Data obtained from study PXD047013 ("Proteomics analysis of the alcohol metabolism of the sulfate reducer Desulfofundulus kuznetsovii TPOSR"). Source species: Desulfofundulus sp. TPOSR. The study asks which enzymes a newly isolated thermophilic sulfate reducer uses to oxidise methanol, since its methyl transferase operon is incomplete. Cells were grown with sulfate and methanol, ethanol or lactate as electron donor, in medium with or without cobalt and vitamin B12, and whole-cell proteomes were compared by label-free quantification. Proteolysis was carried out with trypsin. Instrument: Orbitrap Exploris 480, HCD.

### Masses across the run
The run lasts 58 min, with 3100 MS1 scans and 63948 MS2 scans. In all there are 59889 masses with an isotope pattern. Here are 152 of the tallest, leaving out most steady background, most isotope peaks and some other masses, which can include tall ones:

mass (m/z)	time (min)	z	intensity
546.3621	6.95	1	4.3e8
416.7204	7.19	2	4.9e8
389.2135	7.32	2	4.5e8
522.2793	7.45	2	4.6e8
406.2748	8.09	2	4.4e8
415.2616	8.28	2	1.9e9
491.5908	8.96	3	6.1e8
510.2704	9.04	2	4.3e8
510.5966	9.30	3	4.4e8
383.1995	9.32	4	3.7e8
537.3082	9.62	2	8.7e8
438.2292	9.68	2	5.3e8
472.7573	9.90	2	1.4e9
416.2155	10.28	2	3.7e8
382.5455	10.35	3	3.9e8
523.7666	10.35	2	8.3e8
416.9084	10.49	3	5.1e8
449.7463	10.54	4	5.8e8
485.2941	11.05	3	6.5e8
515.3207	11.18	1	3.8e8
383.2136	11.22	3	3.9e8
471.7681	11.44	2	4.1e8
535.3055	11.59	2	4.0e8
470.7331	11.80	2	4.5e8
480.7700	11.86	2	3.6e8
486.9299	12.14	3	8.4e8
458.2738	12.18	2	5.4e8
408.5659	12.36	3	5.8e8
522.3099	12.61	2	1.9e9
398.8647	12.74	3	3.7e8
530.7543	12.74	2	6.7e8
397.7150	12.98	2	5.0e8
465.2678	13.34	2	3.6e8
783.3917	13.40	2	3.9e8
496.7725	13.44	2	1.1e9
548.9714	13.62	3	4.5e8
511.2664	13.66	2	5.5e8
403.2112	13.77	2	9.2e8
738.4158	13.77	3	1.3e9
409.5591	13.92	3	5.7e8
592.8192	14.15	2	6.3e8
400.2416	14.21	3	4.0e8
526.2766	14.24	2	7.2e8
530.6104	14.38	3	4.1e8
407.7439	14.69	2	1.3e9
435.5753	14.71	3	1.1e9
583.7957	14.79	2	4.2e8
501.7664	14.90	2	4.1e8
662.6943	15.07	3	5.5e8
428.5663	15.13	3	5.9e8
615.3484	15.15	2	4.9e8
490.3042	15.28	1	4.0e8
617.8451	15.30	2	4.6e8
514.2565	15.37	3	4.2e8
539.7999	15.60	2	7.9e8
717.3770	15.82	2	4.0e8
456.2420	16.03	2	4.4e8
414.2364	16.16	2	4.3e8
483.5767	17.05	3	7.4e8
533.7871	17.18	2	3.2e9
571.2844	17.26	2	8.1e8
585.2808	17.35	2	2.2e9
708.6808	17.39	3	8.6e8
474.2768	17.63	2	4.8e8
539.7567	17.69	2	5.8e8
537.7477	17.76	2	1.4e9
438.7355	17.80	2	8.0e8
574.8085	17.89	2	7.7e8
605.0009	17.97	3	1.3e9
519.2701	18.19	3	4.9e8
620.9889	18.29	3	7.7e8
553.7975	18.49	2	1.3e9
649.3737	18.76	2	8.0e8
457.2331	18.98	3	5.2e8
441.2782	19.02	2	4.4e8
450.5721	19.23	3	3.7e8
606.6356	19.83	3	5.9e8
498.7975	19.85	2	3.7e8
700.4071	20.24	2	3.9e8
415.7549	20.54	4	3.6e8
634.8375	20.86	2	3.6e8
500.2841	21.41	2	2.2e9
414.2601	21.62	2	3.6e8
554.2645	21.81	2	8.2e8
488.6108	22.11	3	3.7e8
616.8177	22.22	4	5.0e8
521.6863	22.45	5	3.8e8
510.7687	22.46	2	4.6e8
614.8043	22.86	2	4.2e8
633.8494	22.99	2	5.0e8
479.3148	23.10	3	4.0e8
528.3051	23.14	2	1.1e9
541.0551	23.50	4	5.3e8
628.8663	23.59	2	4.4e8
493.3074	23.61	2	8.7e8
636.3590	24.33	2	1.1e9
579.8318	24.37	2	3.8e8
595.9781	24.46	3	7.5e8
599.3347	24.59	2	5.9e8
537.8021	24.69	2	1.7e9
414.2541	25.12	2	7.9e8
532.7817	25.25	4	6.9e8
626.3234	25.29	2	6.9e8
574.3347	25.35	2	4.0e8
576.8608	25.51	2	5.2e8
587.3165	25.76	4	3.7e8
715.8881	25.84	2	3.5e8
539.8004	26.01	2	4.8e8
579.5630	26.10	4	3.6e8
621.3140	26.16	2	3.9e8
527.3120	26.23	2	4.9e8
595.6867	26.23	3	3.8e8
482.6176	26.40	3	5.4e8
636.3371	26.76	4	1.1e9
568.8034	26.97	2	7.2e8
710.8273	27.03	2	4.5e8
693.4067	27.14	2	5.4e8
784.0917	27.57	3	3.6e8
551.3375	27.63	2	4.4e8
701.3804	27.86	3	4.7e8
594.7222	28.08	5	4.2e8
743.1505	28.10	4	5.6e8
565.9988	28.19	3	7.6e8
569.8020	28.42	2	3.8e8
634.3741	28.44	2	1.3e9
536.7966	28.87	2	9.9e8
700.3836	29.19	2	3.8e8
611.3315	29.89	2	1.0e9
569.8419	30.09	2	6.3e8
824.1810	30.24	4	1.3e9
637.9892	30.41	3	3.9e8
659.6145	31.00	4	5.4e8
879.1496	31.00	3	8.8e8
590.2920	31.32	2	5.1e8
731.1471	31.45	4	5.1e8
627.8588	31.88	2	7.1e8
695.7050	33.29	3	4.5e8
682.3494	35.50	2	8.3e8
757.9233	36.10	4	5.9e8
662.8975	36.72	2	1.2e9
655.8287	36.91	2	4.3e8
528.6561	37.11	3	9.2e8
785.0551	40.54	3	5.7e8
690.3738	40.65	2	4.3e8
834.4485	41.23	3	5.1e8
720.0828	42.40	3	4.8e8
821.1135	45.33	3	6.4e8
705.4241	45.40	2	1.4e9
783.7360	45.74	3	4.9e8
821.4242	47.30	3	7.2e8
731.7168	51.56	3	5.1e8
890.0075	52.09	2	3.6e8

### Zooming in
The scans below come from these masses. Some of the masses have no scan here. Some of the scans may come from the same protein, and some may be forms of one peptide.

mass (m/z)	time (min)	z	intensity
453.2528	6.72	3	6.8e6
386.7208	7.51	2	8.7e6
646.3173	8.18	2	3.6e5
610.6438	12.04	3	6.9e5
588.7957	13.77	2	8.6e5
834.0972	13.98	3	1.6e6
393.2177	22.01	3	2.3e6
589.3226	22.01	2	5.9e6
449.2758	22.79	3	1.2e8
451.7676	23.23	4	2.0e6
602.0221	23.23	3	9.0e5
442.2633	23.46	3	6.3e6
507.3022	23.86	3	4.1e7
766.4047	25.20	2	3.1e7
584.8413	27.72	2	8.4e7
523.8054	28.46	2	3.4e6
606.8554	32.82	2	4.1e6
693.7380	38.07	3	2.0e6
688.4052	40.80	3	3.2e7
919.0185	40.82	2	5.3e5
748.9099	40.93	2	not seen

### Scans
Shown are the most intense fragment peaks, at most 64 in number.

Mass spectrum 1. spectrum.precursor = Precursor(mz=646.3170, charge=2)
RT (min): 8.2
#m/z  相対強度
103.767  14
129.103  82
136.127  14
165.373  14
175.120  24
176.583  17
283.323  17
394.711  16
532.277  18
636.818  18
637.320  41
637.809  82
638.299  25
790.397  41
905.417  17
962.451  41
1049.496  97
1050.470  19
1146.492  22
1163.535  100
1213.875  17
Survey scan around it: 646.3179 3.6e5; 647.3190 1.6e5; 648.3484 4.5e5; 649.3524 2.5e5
Best hit: KNSGDSLNEATR (confidence 0.99)
Labelled peaks:
- y1, 175.120
- p-H2O 2+, 637.320
- p-NH3 2+, 637.809
- y7, 790.397
- y8, 905.417
- y9, 962.451
- y10, 1049.496
- y11-NH3, 1146.492
- y11, 1163.535

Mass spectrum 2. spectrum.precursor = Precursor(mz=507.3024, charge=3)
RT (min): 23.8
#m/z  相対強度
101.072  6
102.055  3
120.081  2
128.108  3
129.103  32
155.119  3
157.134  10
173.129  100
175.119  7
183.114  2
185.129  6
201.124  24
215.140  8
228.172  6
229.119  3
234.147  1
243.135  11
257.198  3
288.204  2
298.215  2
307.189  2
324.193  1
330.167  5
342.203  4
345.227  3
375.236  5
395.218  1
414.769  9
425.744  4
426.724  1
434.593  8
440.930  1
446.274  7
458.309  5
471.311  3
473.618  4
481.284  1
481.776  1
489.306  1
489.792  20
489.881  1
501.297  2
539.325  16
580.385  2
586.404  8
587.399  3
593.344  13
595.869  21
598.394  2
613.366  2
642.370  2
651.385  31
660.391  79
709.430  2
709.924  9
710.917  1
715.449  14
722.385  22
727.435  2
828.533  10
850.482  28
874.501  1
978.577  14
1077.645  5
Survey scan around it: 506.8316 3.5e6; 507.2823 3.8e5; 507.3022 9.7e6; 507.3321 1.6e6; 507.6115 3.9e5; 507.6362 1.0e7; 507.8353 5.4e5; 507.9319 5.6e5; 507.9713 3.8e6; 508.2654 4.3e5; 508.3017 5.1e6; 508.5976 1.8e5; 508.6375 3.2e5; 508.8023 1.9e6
Best hit: TVELVKKEFASLR (confidence 0.99)
Labelled peaks:
- imm. E, 102.055
- imm. F, 120.081
- a2, 173.129
- y1, 175.119
- b2-H2O, 183.114
- b2, 201.124
- EL-CO internal, 215.140
- VK internal, 228.172
- VE internal, 229.119
- EL internal, 243.135
- KK internal, 257.198
- y2, 288.204
- VEL-H2O internal, 324.193
- b3, 330.167
- VEL internal, 342.203
- y3, 375.236
- y7 2+, 425.744
- y4, 446.274
- y12 3+, 473.618
- y8-NH3 2+, 481.284
- y8 2+, 489.792
- p-H2O 3+, 501.297
- y9 2+, 539.325
- y5, 593.344
- y10 2+, 595.869
- y11-H2O 2+, 651.385
- y11 2+, 660.391
- y12 2+, 709.924
- y6, 722.385
- y7, 850.482
- y8, 978.577
- y9, 1077.645
Probable second peptide in the scan: ALIEKLGLR/2 at m/z 506.83, with b2 185.129, b3 298.215, y3 345.227, y4 458.309, y5 586.404, y6 715.449, y7 828.533

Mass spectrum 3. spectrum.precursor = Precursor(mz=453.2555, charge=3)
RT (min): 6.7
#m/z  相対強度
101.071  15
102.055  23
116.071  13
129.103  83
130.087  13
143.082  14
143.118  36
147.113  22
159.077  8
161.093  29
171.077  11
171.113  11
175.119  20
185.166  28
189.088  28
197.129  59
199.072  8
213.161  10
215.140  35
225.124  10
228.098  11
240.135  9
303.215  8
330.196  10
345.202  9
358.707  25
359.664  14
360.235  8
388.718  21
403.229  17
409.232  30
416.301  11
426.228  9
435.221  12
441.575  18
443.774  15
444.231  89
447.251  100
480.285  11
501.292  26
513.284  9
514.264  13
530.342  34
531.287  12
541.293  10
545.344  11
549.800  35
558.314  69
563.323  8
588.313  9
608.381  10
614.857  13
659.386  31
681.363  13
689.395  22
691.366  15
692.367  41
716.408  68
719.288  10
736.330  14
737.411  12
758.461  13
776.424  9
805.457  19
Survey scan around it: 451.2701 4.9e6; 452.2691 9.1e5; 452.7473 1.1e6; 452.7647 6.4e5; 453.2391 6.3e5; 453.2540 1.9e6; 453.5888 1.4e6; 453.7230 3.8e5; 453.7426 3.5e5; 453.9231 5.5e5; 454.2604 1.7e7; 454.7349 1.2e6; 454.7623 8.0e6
Best hit: ELNDKVKQQQK (confidence 0.99)
Labelled peaks:
- imm. Q, 101.071
- a1, 102.055
- y1-H2O, 129.103
- y1-NH3, 130.087
- y1, 147.113
- a2, 215.140
- b2-H2O, 225.124
- y5 2+, 330.196
- y3, 403.229
- y7 2+, 443.774
- p-H2O 3+, 447.251
- y8 2+, 501.292
- y4-NH3, 514.264
- y4, 531.287
- y9-NH3 2+, 549.800
- y9 2+, 558.314
- y10 2+, 614.857
- y5, 659.386
- b6-H2O, 681.363
- y6, 758.461

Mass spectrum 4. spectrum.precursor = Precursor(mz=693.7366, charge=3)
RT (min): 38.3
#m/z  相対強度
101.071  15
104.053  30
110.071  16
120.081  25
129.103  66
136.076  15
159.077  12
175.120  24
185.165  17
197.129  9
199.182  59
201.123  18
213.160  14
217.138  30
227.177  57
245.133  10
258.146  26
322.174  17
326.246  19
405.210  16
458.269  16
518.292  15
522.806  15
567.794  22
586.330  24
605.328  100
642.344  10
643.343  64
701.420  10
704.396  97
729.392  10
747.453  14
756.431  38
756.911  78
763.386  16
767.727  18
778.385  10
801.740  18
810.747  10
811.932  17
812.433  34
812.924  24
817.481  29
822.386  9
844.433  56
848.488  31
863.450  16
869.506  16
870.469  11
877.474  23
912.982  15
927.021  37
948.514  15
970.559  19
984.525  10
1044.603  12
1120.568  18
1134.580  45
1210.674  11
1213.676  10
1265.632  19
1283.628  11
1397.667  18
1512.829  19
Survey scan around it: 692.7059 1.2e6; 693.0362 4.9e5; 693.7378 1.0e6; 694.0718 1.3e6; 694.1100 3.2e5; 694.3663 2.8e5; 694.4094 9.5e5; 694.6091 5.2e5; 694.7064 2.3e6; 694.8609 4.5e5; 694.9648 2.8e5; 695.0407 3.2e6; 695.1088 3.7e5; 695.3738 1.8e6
Best hit: LLVIQPW(ox)DKTILPEIER (confidence 0.65) / LLVIQP(ox)WDKTILPEIER (confidence 0.05)
Labelled peaks, taking the likeliest candidate:
- imm. Q, 101.071
- y1, 175.120
- a2, 199.182
- b2, 227.177
- y5 2+, 322.174
- b3, 326.246
- y5, 643.343
- y6, 756.431
- y12 2+, 756.911
- y13-H2O 2+, 811.932
- y13-NH3 2+, 812.433
- b7-H2O, 848.488
- y7, 869.506
- y14 2+, 877.474
- y15 2+, 927.021
- y8, 970.559
- b10, 1210.674
- y10, 1213.676
- y12, 1512.829

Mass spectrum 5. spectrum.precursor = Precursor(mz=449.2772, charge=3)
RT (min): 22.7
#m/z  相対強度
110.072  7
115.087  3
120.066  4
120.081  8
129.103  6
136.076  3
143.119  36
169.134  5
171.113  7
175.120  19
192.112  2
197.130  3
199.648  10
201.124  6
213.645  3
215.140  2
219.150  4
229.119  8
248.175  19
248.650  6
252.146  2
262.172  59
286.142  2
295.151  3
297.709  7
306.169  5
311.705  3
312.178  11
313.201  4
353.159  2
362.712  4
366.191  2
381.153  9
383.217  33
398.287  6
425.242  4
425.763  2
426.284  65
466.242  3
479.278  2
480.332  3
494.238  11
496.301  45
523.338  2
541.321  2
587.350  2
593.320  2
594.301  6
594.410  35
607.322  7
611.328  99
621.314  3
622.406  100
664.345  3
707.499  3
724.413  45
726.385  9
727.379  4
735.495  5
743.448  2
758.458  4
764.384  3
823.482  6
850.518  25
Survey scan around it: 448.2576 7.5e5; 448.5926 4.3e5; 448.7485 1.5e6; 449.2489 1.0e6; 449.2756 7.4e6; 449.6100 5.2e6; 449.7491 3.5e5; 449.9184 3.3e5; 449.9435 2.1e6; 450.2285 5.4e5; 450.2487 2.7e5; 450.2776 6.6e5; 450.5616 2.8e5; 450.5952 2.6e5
Best hit: GRVIPVIDLAHR (confidence 0.99)
Labelled peaks:
- imm. H, 110.072
- PV-CO internal, 169.134
- y1, 175.120
- y3 2+, 192.112
- PV internal, 197.130
- ID-CO internal, 201.124
- b4 2+, 213.645
- ID internal, 229.119
- b5 2+, 262.172
- y2-NH3, 295.151
- y5 2+, 306.169
- b6 2+, 311.705
- y2, 312.178
- b3, 313.201
- y6 2+, 362.712
- y3-NH3, 366.191
- y3, 383.217
- a4, 398.287
- PVID internal, 425.242
- b8 2+, 425.763
- b4, 426.284
- y4-NH3, 479.278
- y4, 496.301
- b5, 523.338
- y5-H2O, 593.320
- y5-NH3, 594.301
- a6, 594.410
- y5, 611.328
- b6, 622.406
- a7, 707.499
- y6, 724.413
- b7, 735.495
- y7, 823.482
- b8, 850.518

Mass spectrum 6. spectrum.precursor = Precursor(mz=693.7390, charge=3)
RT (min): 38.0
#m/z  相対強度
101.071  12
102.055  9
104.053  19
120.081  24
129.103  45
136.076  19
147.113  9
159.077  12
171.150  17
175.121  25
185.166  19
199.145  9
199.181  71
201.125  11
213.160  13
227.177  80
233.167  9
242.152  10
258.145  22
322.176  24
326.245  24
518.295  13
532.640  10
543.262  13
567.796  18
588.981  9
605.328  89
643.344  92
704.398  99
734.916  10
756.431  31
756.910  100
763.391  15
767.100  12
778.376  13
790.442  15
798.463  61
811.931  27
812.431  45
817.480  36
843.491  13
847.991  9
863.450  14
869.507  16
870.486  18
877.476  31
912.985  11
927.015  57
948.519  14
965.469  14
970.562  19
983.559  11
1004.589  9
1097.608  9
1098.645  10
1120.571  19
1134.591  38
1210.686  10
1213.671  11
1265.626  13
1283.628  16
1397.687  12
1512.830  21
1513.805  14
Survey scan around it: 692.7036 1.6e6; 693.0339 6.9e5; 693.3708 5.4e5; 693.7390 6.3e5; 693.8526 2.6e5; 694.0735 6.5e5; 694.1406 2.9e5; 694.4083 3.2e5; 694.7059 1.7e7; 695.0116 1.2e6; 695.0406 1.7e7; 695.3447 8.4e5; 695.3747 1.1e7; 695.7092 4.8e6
Best hit: LLVIQPW(ox)DKTILPEIER (confidence 0.65) / LLVIQP(ox)WDKTILPEIER (confidence 0.05)
Labelled peaks, taking the likeliest candidate:
- imm. Q, 101.071
- imm. E, 102.055
- y1, 175.121
- LV-CO internal, 185.166
- a2, 199.181
- LV internal, 213.160
- b2, 227.177
- IQ internal, 242.152
- y5 2+, 322.176
- b3, 326.245
- PW(ox)DK internal, 543.262
- y5, 643.344
- y6, 756.431
- y12 2+, 756.910
- y13-H2O 2+, 811.931
- y13-NH3 2+, 812.431
- y7, 869.507
- y14 2+, 877.476
- y15 2+, 927.015
- y8, 970.562
- y16 2+, 983.559
- y9, 1098.645
- b10, 1210.686
- y10, 1213.671
- y12, 1512.830

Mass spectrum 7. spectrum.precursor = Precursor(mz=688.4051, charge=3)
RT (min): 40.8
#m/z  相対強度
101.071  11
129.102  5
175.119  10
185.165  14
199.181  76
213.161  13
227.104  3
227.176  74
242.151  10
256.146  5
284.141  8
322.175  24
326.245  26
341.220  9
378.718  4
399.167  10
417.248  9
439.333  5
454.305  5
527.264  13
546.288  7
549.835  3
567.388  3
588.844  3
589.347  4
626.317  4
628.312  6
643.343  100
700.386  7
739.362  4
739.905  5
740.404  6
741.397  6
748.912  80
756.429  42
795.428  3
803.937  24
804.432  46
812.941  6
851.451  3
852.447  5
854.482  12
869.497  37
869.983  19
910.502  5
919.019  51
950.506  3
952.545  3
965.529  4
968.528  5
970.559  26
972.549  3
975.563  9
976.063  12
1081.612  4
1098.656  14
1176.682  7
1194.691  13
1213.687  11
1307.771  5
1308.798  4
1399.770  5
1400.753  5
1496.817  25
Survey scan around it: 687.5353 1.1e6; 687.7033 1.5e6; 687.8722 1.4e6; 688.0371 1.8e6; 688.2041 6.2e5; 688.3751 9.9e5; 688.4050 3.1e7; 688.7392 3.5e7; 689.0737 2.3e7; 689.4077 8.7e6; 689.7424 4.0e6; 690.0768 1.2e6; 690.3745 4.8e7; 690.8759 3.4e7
Best hit: LLVIQPWDKTILPEIER (confidence 0.99)
Labelled peaks:
- imm. Q, 101.071
- y1, 175.119
- LV-CO internal, 185.165
- a2, 199.181
- LV internal, 213.161
- PE internal, 227.104
- b2, 227.176
- IQ internal, 242.151
- PW-CO internal, 256.146
- PW internal, 284.141
- y5 2+, 322.175
- b3, 326.245
- VIQ internal, 341.220
- y6 2+, 378.718
- PWD internal, 399.167
- y3, 417.248
- b4, 439.333
- LVIQ internal, 454.305
- PWDK internal, 527.264
- y4, 546.288
- y9 2+, 549.835
- b5, 567.388
- b10-H2O 2+, 588.844
- b10-H2O 2+ iso1, 589.347
- y5-NH3, 626.317
- PWDKT internal, 628.312
- y5, 643.343
- y11 2+, 700.386
- y12-H2O 2+, 739.905
- y12-NH3 2+, 740.404
- PWDKTI internal, 741.397
- y12 2+, 748.912
- y6, 756.429
- y13-H2O 2+, 803.937
- y13-NH3 2+, 804.432
- y13 2+, 812.941
- y15-NH3 2+, 910.502
- y15 2+, 919.019
- y8-H2O, 952.545
- y8, 970.559
- y16 2+, 975.563
- y16 2+ iso1, 976.063
- y9, 1098.656
- b10-H2O, 1176.682
- b10, 1194.691
- y10, 1213.687
- b11, 1307.771
- y11, 1399.770
- y12, 1496.817

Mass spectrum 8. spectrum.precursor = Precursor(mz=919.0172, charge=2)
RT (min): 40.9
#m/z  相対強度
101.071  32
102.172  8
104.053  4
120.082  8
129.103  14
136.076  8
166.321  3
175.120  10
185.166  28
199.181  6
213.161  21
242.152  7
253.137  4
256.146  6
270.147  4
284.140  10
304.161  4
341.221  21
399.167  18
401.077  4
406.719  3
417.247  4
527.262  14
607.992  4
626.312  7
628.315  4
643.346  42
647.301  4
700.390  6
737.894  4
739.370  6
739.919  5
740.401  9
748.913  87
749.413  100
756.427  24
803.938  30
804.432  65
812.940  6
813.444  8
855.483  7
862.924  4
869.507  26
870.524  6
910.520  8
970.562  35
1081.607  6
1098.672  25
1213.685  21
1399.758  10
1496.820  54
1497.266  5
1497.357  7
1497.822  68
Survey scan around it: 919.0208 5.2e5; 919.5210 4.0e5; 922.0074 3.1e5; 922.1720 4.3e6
Compared with scan 7, this peptide measures about 226.17 Da lighter. The two peak together, so the shorter may have broken off the longer in the ion source. Shared peaks include that scan's y8, y9, y10, y11, y11 2+, y12, y12 2+ and y13 2+. Shifted by that mass: scan 7's b4 to 213.161 (b2 here), b5 to 341.221 (b3 here), b11 to 1081.607 (b9 here).
Best hit: VIQPWDKTILPEIER (confidence 0.99)
Labelled peaks:
- imm. Q, 101.071
- y1, 175.120
- a2, 185.166
- b2, 213.161
- IQ internal, 242.152
- PW-CO internal, 256.146
- PW internal, 284.140
- y2, 304.161
- b3, 341.221
- PWD internal, 399.167
- y3, 417.247
- PWDK internal, 527.262
- y5-NH3, 626.312
- PWDKT internal, 628.315
- y5, 643.346
- y11 2+, 700.390
- b6, 739.370
- y12-NH3 2+, 740.401
- y12 2+, 748.913
- y12 2+ iso1, 749.413
- y6, 756.427
- y13-H2O 2+, 803.938
- y13-NH3 2+, 804.432
- y13 2+, 812.940
- y13 2+ iso1, 813.444
- y7, 869.507
- y8, 970.562
- b9, 1081.607
- y9, 1098.672
- y10, 1213.685
- y11, 1399.758
- y12, 1496.820
- y12 iso1, 1497.822

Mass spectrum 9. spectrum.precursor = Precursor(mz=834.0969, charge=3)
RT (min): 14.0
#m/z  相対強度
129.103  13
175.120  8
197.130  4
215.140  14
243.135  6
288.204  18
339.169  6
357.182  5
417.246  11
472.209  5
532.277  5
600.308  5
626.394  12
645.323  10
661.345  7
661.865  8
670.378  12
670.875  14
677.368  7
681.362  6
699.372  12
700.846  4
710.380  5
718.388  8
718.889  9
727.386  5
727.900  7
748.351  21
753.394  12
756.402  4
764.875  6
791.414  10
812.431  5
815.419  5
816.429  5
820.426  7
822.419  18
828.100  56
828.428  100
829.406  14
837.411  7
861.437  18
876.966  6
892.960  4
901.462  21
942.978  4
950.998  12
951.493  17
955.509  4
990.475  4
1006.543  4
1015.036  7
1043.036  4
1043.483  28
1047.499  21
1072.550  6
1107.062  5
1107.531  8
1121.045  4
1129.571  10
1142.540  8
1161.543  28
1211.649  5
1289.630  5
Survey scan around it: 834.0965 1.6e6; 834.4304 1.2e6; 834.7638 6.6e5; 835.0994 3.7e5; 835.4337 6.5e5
Compared with scan 3, this peptide measures about 1142.52 Da heavier. Shifted by that mass, divided by the ion's charge: scan 3's y1 to 1289.630 (y11 here), y5 2+ to 901.462 (y15 2+ here), y7 2+ to 1015.036 (y17 2+ here), y8 2+ to 1072.550 (y18 2+ here), y9 2+ to 1129.571 (y19 2+ here).
Best hit: ELNDKVKQQQKNGEISEDELR (confidence 0.99)
Labelled peaks:
- y1, 175.120
- a2, 215.140
- b2, 243.135
- y2, 288.204
- b3-H2O, 339.169
- b3, 357.182
- y3, 417.246
- b4, 472.209
- y4, 532.277
- b5, 600.308
- y11 2+, 645.323
- b11-NH3 2+, 661.865
- b11 2+, 670.378
- b11 2+ iso1, 670.875
- b6-H2O, 681.362
- b6, 699.372
- y12-NH3 2+, 700.846
- b12-H2O 2+, 718.388
- b12-NH3 2+, 718.889
- b12 2+, 727.386
- y6, 748.351
- y13-NH3 2+, 764.875
- b14 2+, 820.426
- p-H2O 3+, 828.100
- p-NH3 3+, 828.428
- y14 2+, 837.411
- y7, 861.437
- b15 2+, 876.966
- y15 2+, 901.462
- y16 2+, 950.998
- y16 2+ iso1, 951.493
- b8, 955.509
- y8, 990.475
- y17-NH3 2+, 1006.543
- y17 2+, 1015.036
- y9, 1047.499
- y18 2+, 1072.550
- y19-NH3 2+, 1121.045
- y19 2+, 1129.571
- y10, 1161.543
- b10, 1211.649
- y11, 1289.630

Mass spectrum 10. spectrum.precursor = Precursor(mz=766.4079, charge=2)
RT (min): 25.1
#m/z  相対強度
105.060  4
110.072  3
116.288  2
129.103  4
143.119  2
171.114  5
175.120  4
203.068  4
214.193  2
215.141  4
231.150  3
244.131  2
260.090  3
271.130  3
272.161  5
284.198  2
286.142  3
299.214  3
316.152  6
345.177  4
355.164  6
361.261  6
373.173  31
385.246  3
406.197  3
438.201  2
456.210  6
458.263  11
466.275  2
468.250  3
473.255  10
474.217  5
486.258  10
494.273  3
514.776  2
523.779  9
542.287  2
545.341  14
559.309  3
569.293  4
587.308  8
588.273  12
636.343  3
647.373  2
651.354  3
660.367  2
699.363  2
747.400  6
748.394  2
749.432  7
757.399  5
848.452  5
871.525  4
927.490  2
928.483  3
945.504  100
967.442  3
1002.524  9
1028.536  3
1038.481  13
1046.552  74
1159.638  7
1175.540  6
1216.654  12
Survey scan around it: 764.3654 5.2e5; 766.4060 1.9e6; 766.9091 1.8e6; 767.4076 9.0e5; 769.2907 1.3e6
Best hit: SDLGITPTSDGTVIR (confidence 0.99)
Labelled peaks:
- LG-CO internal, 143.119
- LG internal, 171.114
- y1, 175.120
- b2, 203.068
- IT internal, 215.141
- SDG internal, 260.090
- GIT internal, 272.161
- LGI internal, 284.198
- DLG internal, 286.142
- b3, 316.152
- a4, 345.177
- b4-H2O, 355.164
- b4, 373.173
- LGIT internal, 385.246
- a5, 458.263
- b5-H2O, 468.250
- y9 2+, 473.255
- b5, 486.258
- y10-H2O 2+, 514.776
- y10 2+, 523.779
- y5, 545.341
- a6, 559.309
- b6-H2O, 569.293
- b6, 587.308
- y6, 660.367
- y7, 747.400
- p-H2O 2+, 757.399
- y8, 848.452
- y9-H2O, 927.490
- y9-NH3, 928.483
- y9, 945.504
- y10-H2O, 1028.536
- y10, 1046.552
- y11, 1159.638
- y12, 1216.654

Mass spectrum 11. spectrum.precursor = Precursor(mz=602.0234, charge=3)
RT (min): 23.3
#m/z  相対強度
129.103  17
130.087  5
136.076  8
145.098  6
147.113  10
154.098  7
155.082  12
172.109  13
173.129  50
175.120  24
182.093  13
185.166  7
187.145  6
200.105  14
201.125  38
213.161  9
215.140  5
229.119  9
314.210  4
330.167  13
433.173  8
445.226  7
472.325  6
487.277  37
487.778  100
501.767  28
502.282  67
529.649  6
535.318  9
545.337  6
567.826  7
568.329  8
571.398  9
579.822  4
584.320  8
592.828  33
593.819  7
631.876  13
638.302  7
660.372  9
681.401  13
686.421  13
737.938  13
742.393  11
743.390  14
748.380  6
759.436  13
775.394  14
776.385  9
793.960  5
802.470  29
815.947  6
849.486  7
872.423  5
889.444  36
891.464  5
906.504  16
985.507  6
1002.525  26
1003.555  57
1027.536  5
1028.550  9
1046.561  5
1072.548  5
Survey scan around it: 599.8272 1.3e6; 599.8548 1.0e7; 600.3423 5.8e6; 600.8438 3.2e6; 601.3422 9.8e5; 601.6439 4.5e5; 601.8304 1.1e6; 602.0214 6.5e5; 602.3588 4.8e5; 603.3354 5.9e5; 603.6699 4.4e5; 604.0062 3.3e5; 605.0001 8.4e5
Compared with scan 2, this peptide measures about 284.16 Da heavier. The peaks in common include scan 2's b2, b3 and y1. Shifted by that mass, divided by the ion's charge: that scan's y7 2+ to 567.826 (y10 2+ here), y8 2+ to 631.876 (y11 2+ here), y9 2+ to 681.401 (y12 2+ here), y10 2+ to 737.938 (y13 2+ here), y11 2+ to 802.470 (y14 2+ here).
Best hit: TVELVKKEFASLRAGR (confidence 0.90)
Labelled peaks:
- a2, 173.129
- y1, 175.120
- b2, 201.125
- b3, 330.167
- y14 3+, 535.318
- y10 2+, 567.826
- y10 2+ iso1, 568.329
- y11 2+, 631.876
- y12 2+, 681.401
- y13 2+, 737.938
- y14-NH3 2+, 793.960
- y14 2+, 802.470

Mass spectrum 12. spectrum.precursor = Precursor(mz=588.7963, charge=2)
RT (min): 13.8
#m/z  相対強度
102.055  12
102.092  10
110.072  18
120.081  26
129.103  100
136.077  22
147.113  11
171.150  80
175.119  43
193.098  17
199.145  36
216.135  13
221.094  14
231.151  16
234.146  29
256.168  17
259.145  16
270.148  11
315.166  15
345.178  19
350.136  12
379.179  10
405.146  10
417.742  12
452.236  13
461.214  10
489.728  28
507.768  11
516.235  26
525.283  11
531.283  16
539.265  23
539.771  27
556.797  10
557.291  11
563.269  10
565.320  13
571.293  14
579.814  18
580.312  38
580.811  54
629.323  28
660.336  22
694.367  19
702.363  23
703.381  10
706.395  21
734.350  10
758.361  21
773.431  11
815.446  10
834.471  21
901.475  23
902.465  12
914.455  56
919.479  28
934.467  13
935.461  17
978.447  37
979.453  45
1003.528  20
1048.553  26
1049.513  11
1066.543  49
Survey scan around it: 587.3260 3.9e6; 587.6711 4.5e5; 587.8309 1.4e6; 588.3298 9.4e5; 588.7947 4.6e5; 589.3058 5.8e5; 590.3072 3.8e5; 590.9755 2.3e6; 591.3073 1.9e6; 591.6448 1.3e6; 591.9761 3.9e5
Best hit: VVGYEIHM(ox)GR (confidence 0.99)
Labelled peaks:
- imm. E, 102.055
- imm. H, 110.072
- imm. Y, 136.077
- a2, 171.150
- y1, 175.119
- b2, 199.145
- b3, 256.168
- y5 2+, 315.166
- GYE internal, 350.136
- y3, 379.179
- y4-CH4SO, 452.236
- y7 2+, 461.214
- y8 2+, 489.728
- y4, 516.235
- y9 2+, 539.265
- y9 2+ iso1, 539.771
- p-CH4SO 2+, 556.797
- y5-CH4SO, 565.320
- y5, 629.323
- y6-CH4SO, 694.367
- y6, 758.361
- y8-CH4SO, 914.455
- y8, 978.447
- y8 iso1, 979.453

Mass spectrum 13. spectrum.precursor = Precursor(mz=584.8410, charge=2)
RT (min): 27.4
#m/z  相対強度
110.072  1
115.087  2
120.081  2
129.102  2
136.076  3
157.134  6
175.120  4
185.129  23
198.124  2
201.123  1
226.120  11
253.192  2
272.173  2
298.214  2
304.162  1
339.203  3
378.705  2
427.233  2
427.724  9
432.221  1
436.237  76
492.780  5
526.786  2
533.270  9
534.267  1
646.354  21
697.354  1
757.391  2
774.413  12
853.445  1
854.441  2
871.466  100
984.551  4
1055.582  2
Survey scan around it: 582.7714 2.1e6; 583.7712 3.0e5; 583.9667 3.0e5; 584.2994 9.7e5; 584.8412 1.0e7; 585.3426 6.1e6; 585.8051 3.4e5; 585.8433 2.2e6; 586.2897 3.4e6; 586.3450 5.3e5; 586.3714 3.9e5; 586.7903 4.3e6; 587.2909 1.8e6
Best hit: LAIPQLTQER (confidence 0.99)
Labelled peaks:
- a2, 157.134
- y1, 175.120
- b2, 185.129
- PQ-CO internal, 198.124
- PQ internal, 226.120
- b3, 298.214
- y2, 304.162
- IPQ internal, 339.203
- y6-H2O 2+, 378.705
- y7-H2O 2+, 427.233
- y7-NH3 2+, 427.724
- y3, 432.221
- y7 2+, 436.237
- y8 2+, 492.780
- y4, 533.270
- y5, 646.354
- PQLTQE internal, 697.354
- y6-NH3, 757.391
- y6, 774.413
- y7-NH3, 854.441
- y7, 871.466
- y8, 984.551
- y9, 1055.582

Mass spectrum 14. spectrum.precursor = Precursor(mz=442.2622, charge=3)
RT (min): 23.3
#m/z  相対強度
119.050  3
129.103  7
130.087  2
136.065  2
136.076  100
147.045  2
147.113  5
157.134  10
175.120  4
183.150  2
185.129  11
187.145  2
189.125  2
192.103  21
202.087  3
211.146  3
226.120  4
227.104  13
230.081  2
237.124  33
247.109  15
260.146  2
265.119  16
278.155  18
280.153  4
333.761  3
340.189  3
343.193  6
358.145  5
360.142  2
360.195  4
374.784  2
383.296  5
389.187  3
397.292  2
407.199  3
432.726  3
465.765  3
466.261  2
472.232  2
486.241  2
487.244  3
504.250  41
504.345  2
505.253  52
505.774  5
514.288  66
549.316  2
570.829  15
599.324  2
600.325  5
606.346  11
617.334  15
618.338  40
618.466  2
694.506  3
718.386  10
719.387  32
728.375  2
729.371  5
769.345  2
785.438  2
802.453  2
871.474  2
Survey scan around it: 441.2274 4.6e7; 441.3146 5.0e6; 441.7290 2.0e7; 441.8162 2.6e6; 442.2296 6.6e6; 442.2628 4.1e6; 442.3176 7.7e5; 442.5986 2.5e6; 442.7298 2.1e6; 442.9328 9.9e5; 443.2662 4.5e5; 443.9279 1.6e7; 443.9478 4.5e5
Compared with scan 13, the neutral mass is about 156.10 Da heavier. Shared peaks include scan 13's b2 and y1. Shifted by that mass, divided by the ion's charge: scan 13's y5 to 802.453 (y6 here), y7 2+ to 514.288 (y8 2+ here), y8 2+ to 570.829 (y9 2+ here).
Best hit: LAIPQLTQERR (confidence 0.99)
Labelled peaks:
- a2, 157.134
- y1, 175.120
- b2, 185.129
- y8 3+, 343.193
- y7 2+, 465.765
- y8-NH3 2+, 505.774
- y8 2+, 514.288
- y9 2+, 570.829
- y10 2+, 606.346
- y6-NH3, 785.438
- y6, 802.453
Probable second peptide in the scan: YTLPEMK/2 at m/z 441.23, with y1 147.113, b2 265.119, y2 278.155, y3 407.199, y4 504.250, y5 617.334, y6 718.386

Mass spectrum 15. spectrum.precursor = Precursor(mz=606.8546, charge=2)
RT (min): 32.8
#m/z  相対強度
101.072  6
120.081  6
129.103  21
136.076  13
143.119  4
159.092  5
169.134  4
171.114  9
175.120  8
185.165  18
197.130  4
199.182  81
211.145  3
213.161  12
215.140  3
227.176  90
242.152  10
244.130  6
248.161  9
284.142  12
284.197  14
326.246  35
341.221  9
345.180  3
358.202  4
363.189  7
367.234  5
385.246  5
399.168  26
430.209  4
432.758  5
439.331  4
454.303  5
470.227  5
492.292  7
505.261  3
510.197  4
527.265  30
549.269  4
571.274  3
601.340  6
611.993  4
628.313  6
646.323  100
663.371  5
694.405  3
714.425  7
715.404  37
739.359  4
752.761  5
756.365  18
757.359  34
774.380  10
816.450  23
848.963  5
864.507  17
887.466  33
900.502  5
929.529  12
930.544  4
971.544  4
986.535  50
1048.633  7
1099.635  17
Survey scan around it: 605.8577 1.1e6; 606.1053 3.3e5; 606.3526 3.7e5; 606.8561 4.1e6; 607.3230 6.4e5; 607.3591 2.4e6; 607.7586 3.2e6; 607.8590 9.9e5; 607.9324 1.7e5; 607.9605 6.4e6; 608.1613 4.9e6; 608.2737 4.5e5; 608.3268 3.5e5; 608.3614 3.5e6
Compared with scan 7, this peptide measures about 850.50 Da lighter. Shared peaks include scan 7's b2, b3 and b4. Shifted by that mass: that scan's y9 to 248.161 (y2 here), y10 to 363.189 (y3 here), y11 to 549.269 (y4 here), y12 to 646.323 (y5 here).
Best hit: LLVIQPWDKT (confidence 0.99)
Labelled peaks:
- imm. Q, 101.072
- imm. W, 159.092
- LV-CO internal, 185.165
- a2, 199.182
- LV internal, 213.161
- b2, 227.176
- IQ internal, 242.152
- DK internal, 244.130
- y2, 248.161
- PW internal, 284.142
- b3, 326.246
- VIQ internal, 341.221
- y3-H2O, 345.180
- y3, 363.189
- PWD internal, 399.168
- WDK internal, 430.209
- b4, 439.331
- LVIQ internal, 454.303
- PWDK internal, 527.265
- y4, 549.269
- y5-H2O, 628.313
- y5, 646.323
- y6-H2O, 756.365
- y6-NH3, 757.359
- y6, 774.380
- y7, 887.466
- y8, 986.535

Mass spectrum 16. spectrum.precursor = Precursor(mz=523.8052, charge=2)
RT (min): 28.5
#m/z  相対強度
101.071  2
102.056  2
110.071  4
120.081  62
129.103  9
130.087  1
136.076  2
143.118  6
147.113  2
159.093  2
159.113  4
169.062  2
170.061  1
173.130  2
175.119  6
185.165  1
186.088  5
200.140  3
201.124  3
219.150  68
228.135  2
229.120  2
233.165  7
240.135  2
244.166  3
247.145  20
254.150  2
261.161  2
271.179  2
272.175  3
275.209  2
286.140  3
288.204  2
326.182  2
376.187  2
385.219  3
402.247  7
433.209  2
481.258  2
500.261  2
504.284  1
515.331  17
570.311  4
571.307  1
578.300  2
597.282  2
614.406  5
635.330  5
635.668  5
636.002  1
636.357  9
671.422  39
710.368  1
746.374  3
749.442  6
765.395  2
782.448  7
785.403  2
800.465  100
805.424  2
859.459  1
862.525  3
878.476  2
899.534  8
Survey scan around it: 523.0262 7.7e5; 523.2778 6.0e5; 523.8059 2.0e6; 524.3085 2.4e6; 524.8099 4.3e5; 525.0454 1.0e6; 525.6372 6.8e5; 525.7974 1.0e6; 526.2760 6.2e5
Best hit: FVEGVINLR (confidence 0.99)
Labelled peaks:
- imm. E, 102.056
- imm. F, 120.081
- y1, 175.119
- IN-CO internal, 200.140
- VE-CO internal, 201.124
- a2, 219.150
- IN internal, 228.135
- VE internal, 229.120
- b2, 247.145
- y2-NH3, 271.179
- VEG internal, 286.140
- y2, 288.204
- b3, 376.187
- y3-NH3, 385.219
- y3, 402.247
- b4, 433.209
- y4, 515.331
- y5, 614.406
- y6, 671.422
- y7-H2O, 782.448
- y7, 800.465
- y8, 899.534

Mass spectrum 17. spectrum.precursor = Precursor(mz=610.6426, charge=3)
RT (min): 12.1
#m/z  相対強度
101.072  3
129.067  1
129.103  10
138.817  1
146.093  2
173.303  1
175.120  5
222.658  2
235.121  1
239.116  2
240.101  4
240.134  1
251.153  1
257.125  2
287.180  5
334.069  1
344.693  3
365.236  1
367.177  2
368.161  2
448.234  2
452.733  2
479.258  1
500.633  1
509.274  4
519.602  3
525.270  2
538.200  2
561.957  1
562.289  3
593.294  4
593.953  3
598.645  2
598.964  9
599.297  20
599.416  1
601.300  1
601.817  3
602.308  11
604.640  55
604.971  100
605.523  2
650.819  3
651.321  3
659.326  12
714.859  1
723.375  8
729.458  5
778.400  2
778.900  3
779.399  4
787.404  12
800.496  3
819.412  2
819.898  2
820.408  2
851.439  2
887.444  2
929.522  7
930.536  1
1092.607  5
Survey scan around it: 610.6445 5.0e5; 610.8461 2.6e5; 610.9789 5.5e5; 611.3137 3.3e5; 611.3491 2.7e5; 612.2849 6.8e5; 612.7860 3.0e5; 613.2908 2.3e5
Best hit: QQQKNGEISEDELRR (confidence 0.99)
Labelled peaks:
- a1, 101.072
- y1, 175.120
- y3 2+, 222.658
- b2-H2O, 239.116
- b2-NH3, 240.101
- b2, 257.125
- y4 2+, 287.180
- y5 2+, 344.693
- b3-H2O, 367.177
- b3-NH3, 368.161
- y7 2+, 452.733
- y8 2+, 509.274
- y13 3+, 525.270
- y10-H2O 2+, 593.294
- y10 2+, 602.308
- p-H2O 3+, 604.640
- p-NH3 3+, 604.971
- y11-NH3 2+, 650.819
- y11-NH3 2+ iso1, 651.321
- y11 2+, 659.326
- y12-NH3 2+, 714.859
- y12 2+, 723.375
- y13-H2O 2+, 778.400
- y13-NH3 2+, 778.900
- y13-NH3 2+ iso1, 779.399
- y13 2+, 787.404
- b14-H2O 2+, 819.412
- b14-NH3 2+, 819.898
- y14 2+, 851.439
- y7-NH3, 887.444

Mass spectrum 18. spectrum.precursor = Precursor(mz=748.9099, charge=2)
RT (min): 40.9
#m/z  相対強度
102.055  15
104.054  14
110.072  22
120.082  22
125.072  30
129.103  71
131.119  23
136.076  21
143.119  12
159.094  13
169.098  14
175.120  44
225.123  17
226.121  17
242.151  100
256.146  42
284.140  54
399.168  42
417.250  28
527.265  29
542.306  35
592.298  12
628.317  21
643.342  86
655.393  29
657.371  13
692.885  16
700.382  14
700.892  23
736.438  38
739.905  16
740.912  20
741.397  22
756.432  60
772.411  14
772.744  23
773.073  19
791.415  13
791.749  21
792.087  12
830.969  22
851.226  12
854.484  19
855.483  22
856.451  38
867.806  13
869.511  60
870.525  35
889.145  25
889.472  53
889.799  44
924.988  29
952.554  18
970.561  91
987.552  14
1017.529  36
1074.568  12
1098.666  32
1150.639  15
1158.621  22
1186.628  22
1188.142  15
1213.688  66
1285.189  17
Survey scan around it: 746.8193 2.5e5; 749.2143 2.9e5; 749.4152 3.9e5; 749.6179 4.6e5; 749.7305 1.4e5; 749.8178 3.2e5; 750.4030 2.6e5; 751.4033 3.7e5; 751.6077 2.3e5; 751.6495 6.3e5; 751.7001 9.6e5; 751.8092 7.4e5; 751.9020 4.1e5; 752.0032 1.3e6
Relative to scan 8, this peptide measures about 340.21 Da lighter. Shared peaks include that scan's y3, y5, y6, y7, y8, y9, y10 and y11 2+. Shifted by that mass: scan 8's b9 to 741.397 (b6 here).
Best hit: PWDKTILPEIER (confidence 0.99)
Labelled peaks:
- imm. E, 102.055
- imm. W, 159.094
- y1, 175.120
- a2, 256.146
- b2, 284.140
- b3, 399.168
- y3, 417.250
- b4, 527.265
- b5, 628.317
- y5, 643.342
- y11 2+, 700.382
- p-H2O 2+, 739.905
- b6, 741.397
- y6, 756.432
- b7, 854.484
- y7, 869.511
- y8-H2O, 952.554
- y8, 970.561
- y9, 1098.666
- y10, 1213.688

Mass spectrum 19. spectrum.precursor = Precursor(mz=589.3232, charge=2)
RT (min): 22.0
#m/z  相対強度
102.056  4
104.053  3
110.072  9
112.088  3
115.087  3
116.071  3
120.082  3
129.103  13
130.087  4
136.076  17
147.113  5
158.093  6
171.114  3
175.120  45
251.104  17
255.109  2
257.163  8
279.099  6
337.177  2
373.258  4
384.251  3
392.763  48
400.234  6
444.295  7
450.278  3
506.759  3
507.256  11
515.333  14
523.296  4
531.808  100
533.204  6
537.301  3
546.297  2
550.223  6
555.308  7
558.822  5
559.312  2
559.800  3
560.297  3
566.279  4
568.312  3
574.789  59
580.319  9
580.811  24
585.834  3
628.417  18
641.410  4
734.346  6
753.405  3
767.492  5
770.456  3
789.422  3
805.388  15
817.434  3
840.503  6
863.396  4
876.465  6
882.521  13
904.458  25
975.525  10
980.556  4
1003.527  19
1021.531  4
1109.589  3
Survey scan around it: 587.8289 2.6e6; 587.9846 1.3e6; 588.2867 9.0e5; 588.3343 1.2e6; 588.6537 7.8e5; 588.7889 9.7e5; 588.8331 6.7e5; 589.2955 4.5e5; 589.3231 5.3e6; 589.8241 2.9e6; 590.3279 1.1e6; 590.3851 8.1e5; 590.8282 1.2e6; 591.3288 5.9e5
Best hit: DYDRLAAVVR (confidence 0.99)
Labelled peaks:
- imm. R-NH3, 112.088
- imm. Y, 136.076
- y1-NH3, 158.093
- AV internal, 171.114
- y1, 175.120
- a2, 251.104
- y2-NH3, 257.163
- b2, 279.099
- y3, 373.258
- y7-NH3 2+, 384.251
- y7 2+, 392.763
- y4, 444.295
- y8 2+, 450.278
- y5, 515.333
- y9-NH3 2+, 523.296
- y9 2+, 531.808
- b4-NH3, 533.204
- b4, 550.223
- p-H2O 2+, 580.319
- p-NH3 2+, 580.811
- y6, 628.417
- b6, 734.346
- y7-NH3, 767.492
- b7, 805.388
- a8, 876.465
- y8-NH3, 882.521
- b8, 904.458
- a9, 975.525
- b9, 1003.527

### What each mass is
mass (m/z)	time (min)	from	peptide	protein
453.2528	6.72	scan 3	ELNDKVKQQQK	frr
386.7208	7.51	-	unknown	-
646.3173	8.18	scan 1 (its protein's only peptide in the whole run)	KNSGDSLNEATR	FlgN protein (A0A1M6K426) (rests on one peptide)
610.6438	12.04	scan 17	QQQKNGEISEDELRR	frr
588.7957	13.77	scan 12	VVGYEIHM(ox)GR	cobQ
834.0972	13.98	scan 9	ELNDKVKQQQKNGEISEDELR	frr
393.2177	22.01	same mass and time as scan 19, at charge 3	DYDRLAAVVR	cobQ
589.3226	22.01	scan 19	DYDRLAAVVR	cobQ
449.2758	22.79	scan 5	GRVIPVIDLAHR	CheW protein (A0A1M6K151)
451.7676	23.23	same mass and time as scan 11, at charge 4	TVELVKKEFASLRAGR	frr
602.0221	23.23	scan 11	TVELVKKEFASLRAGR	frr
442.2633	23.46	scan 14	LAIPQLTQERR	frr
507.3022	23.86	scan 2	TVELVKKEFASLR	frr
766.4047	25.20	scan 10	SDLGITPTSDGTVIR	frr
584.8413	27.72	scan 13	LAIPQLTQER	frr
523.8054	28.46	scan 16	FVEGVINLR	CheW protein (A0A1M6K151)
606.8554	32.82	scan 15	LLVIQPWDKT	frr
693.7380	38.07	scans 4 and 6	LLVIQPW(ox)DKTILPEIER (uncertain)	frr, if the peptide is right
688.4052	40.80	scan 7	LLVIQPWDKTILPEIER	frr
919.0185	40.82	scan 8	VIQPWDKTILPEIER	frr
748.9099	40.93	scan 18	PWDKTILPEIER	frr

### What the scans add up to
- Scans 2, 3, 7, 8, 9, 10, 11, 13, 14, 15, 17 and 18: 12 peptides of Ribosome-recycling factor (frr, A0A1M6B384, Desulfofundulus thermosubterraneus). These scans cover residues 17-32, 65-81, 86-111 and 135-156 of its 186 residues. Scans 4 and 6 may belong here too.
- Scans 5 and 16: 2 peptides of CheW protein (SAMN02745219_02755, A0A1M6K151, Desulfofundulus thermosubterraneus). These scans cover residues 46-66 of its 164 residues.
- Scans 12 and 19: 2 peptides of Cobyric acid synthase (cobQ, A0A1M6B9Z4, Desulfofundulus thermosubterraneus). These scans cover residues 399-408 and 487-496 of its 523 residues.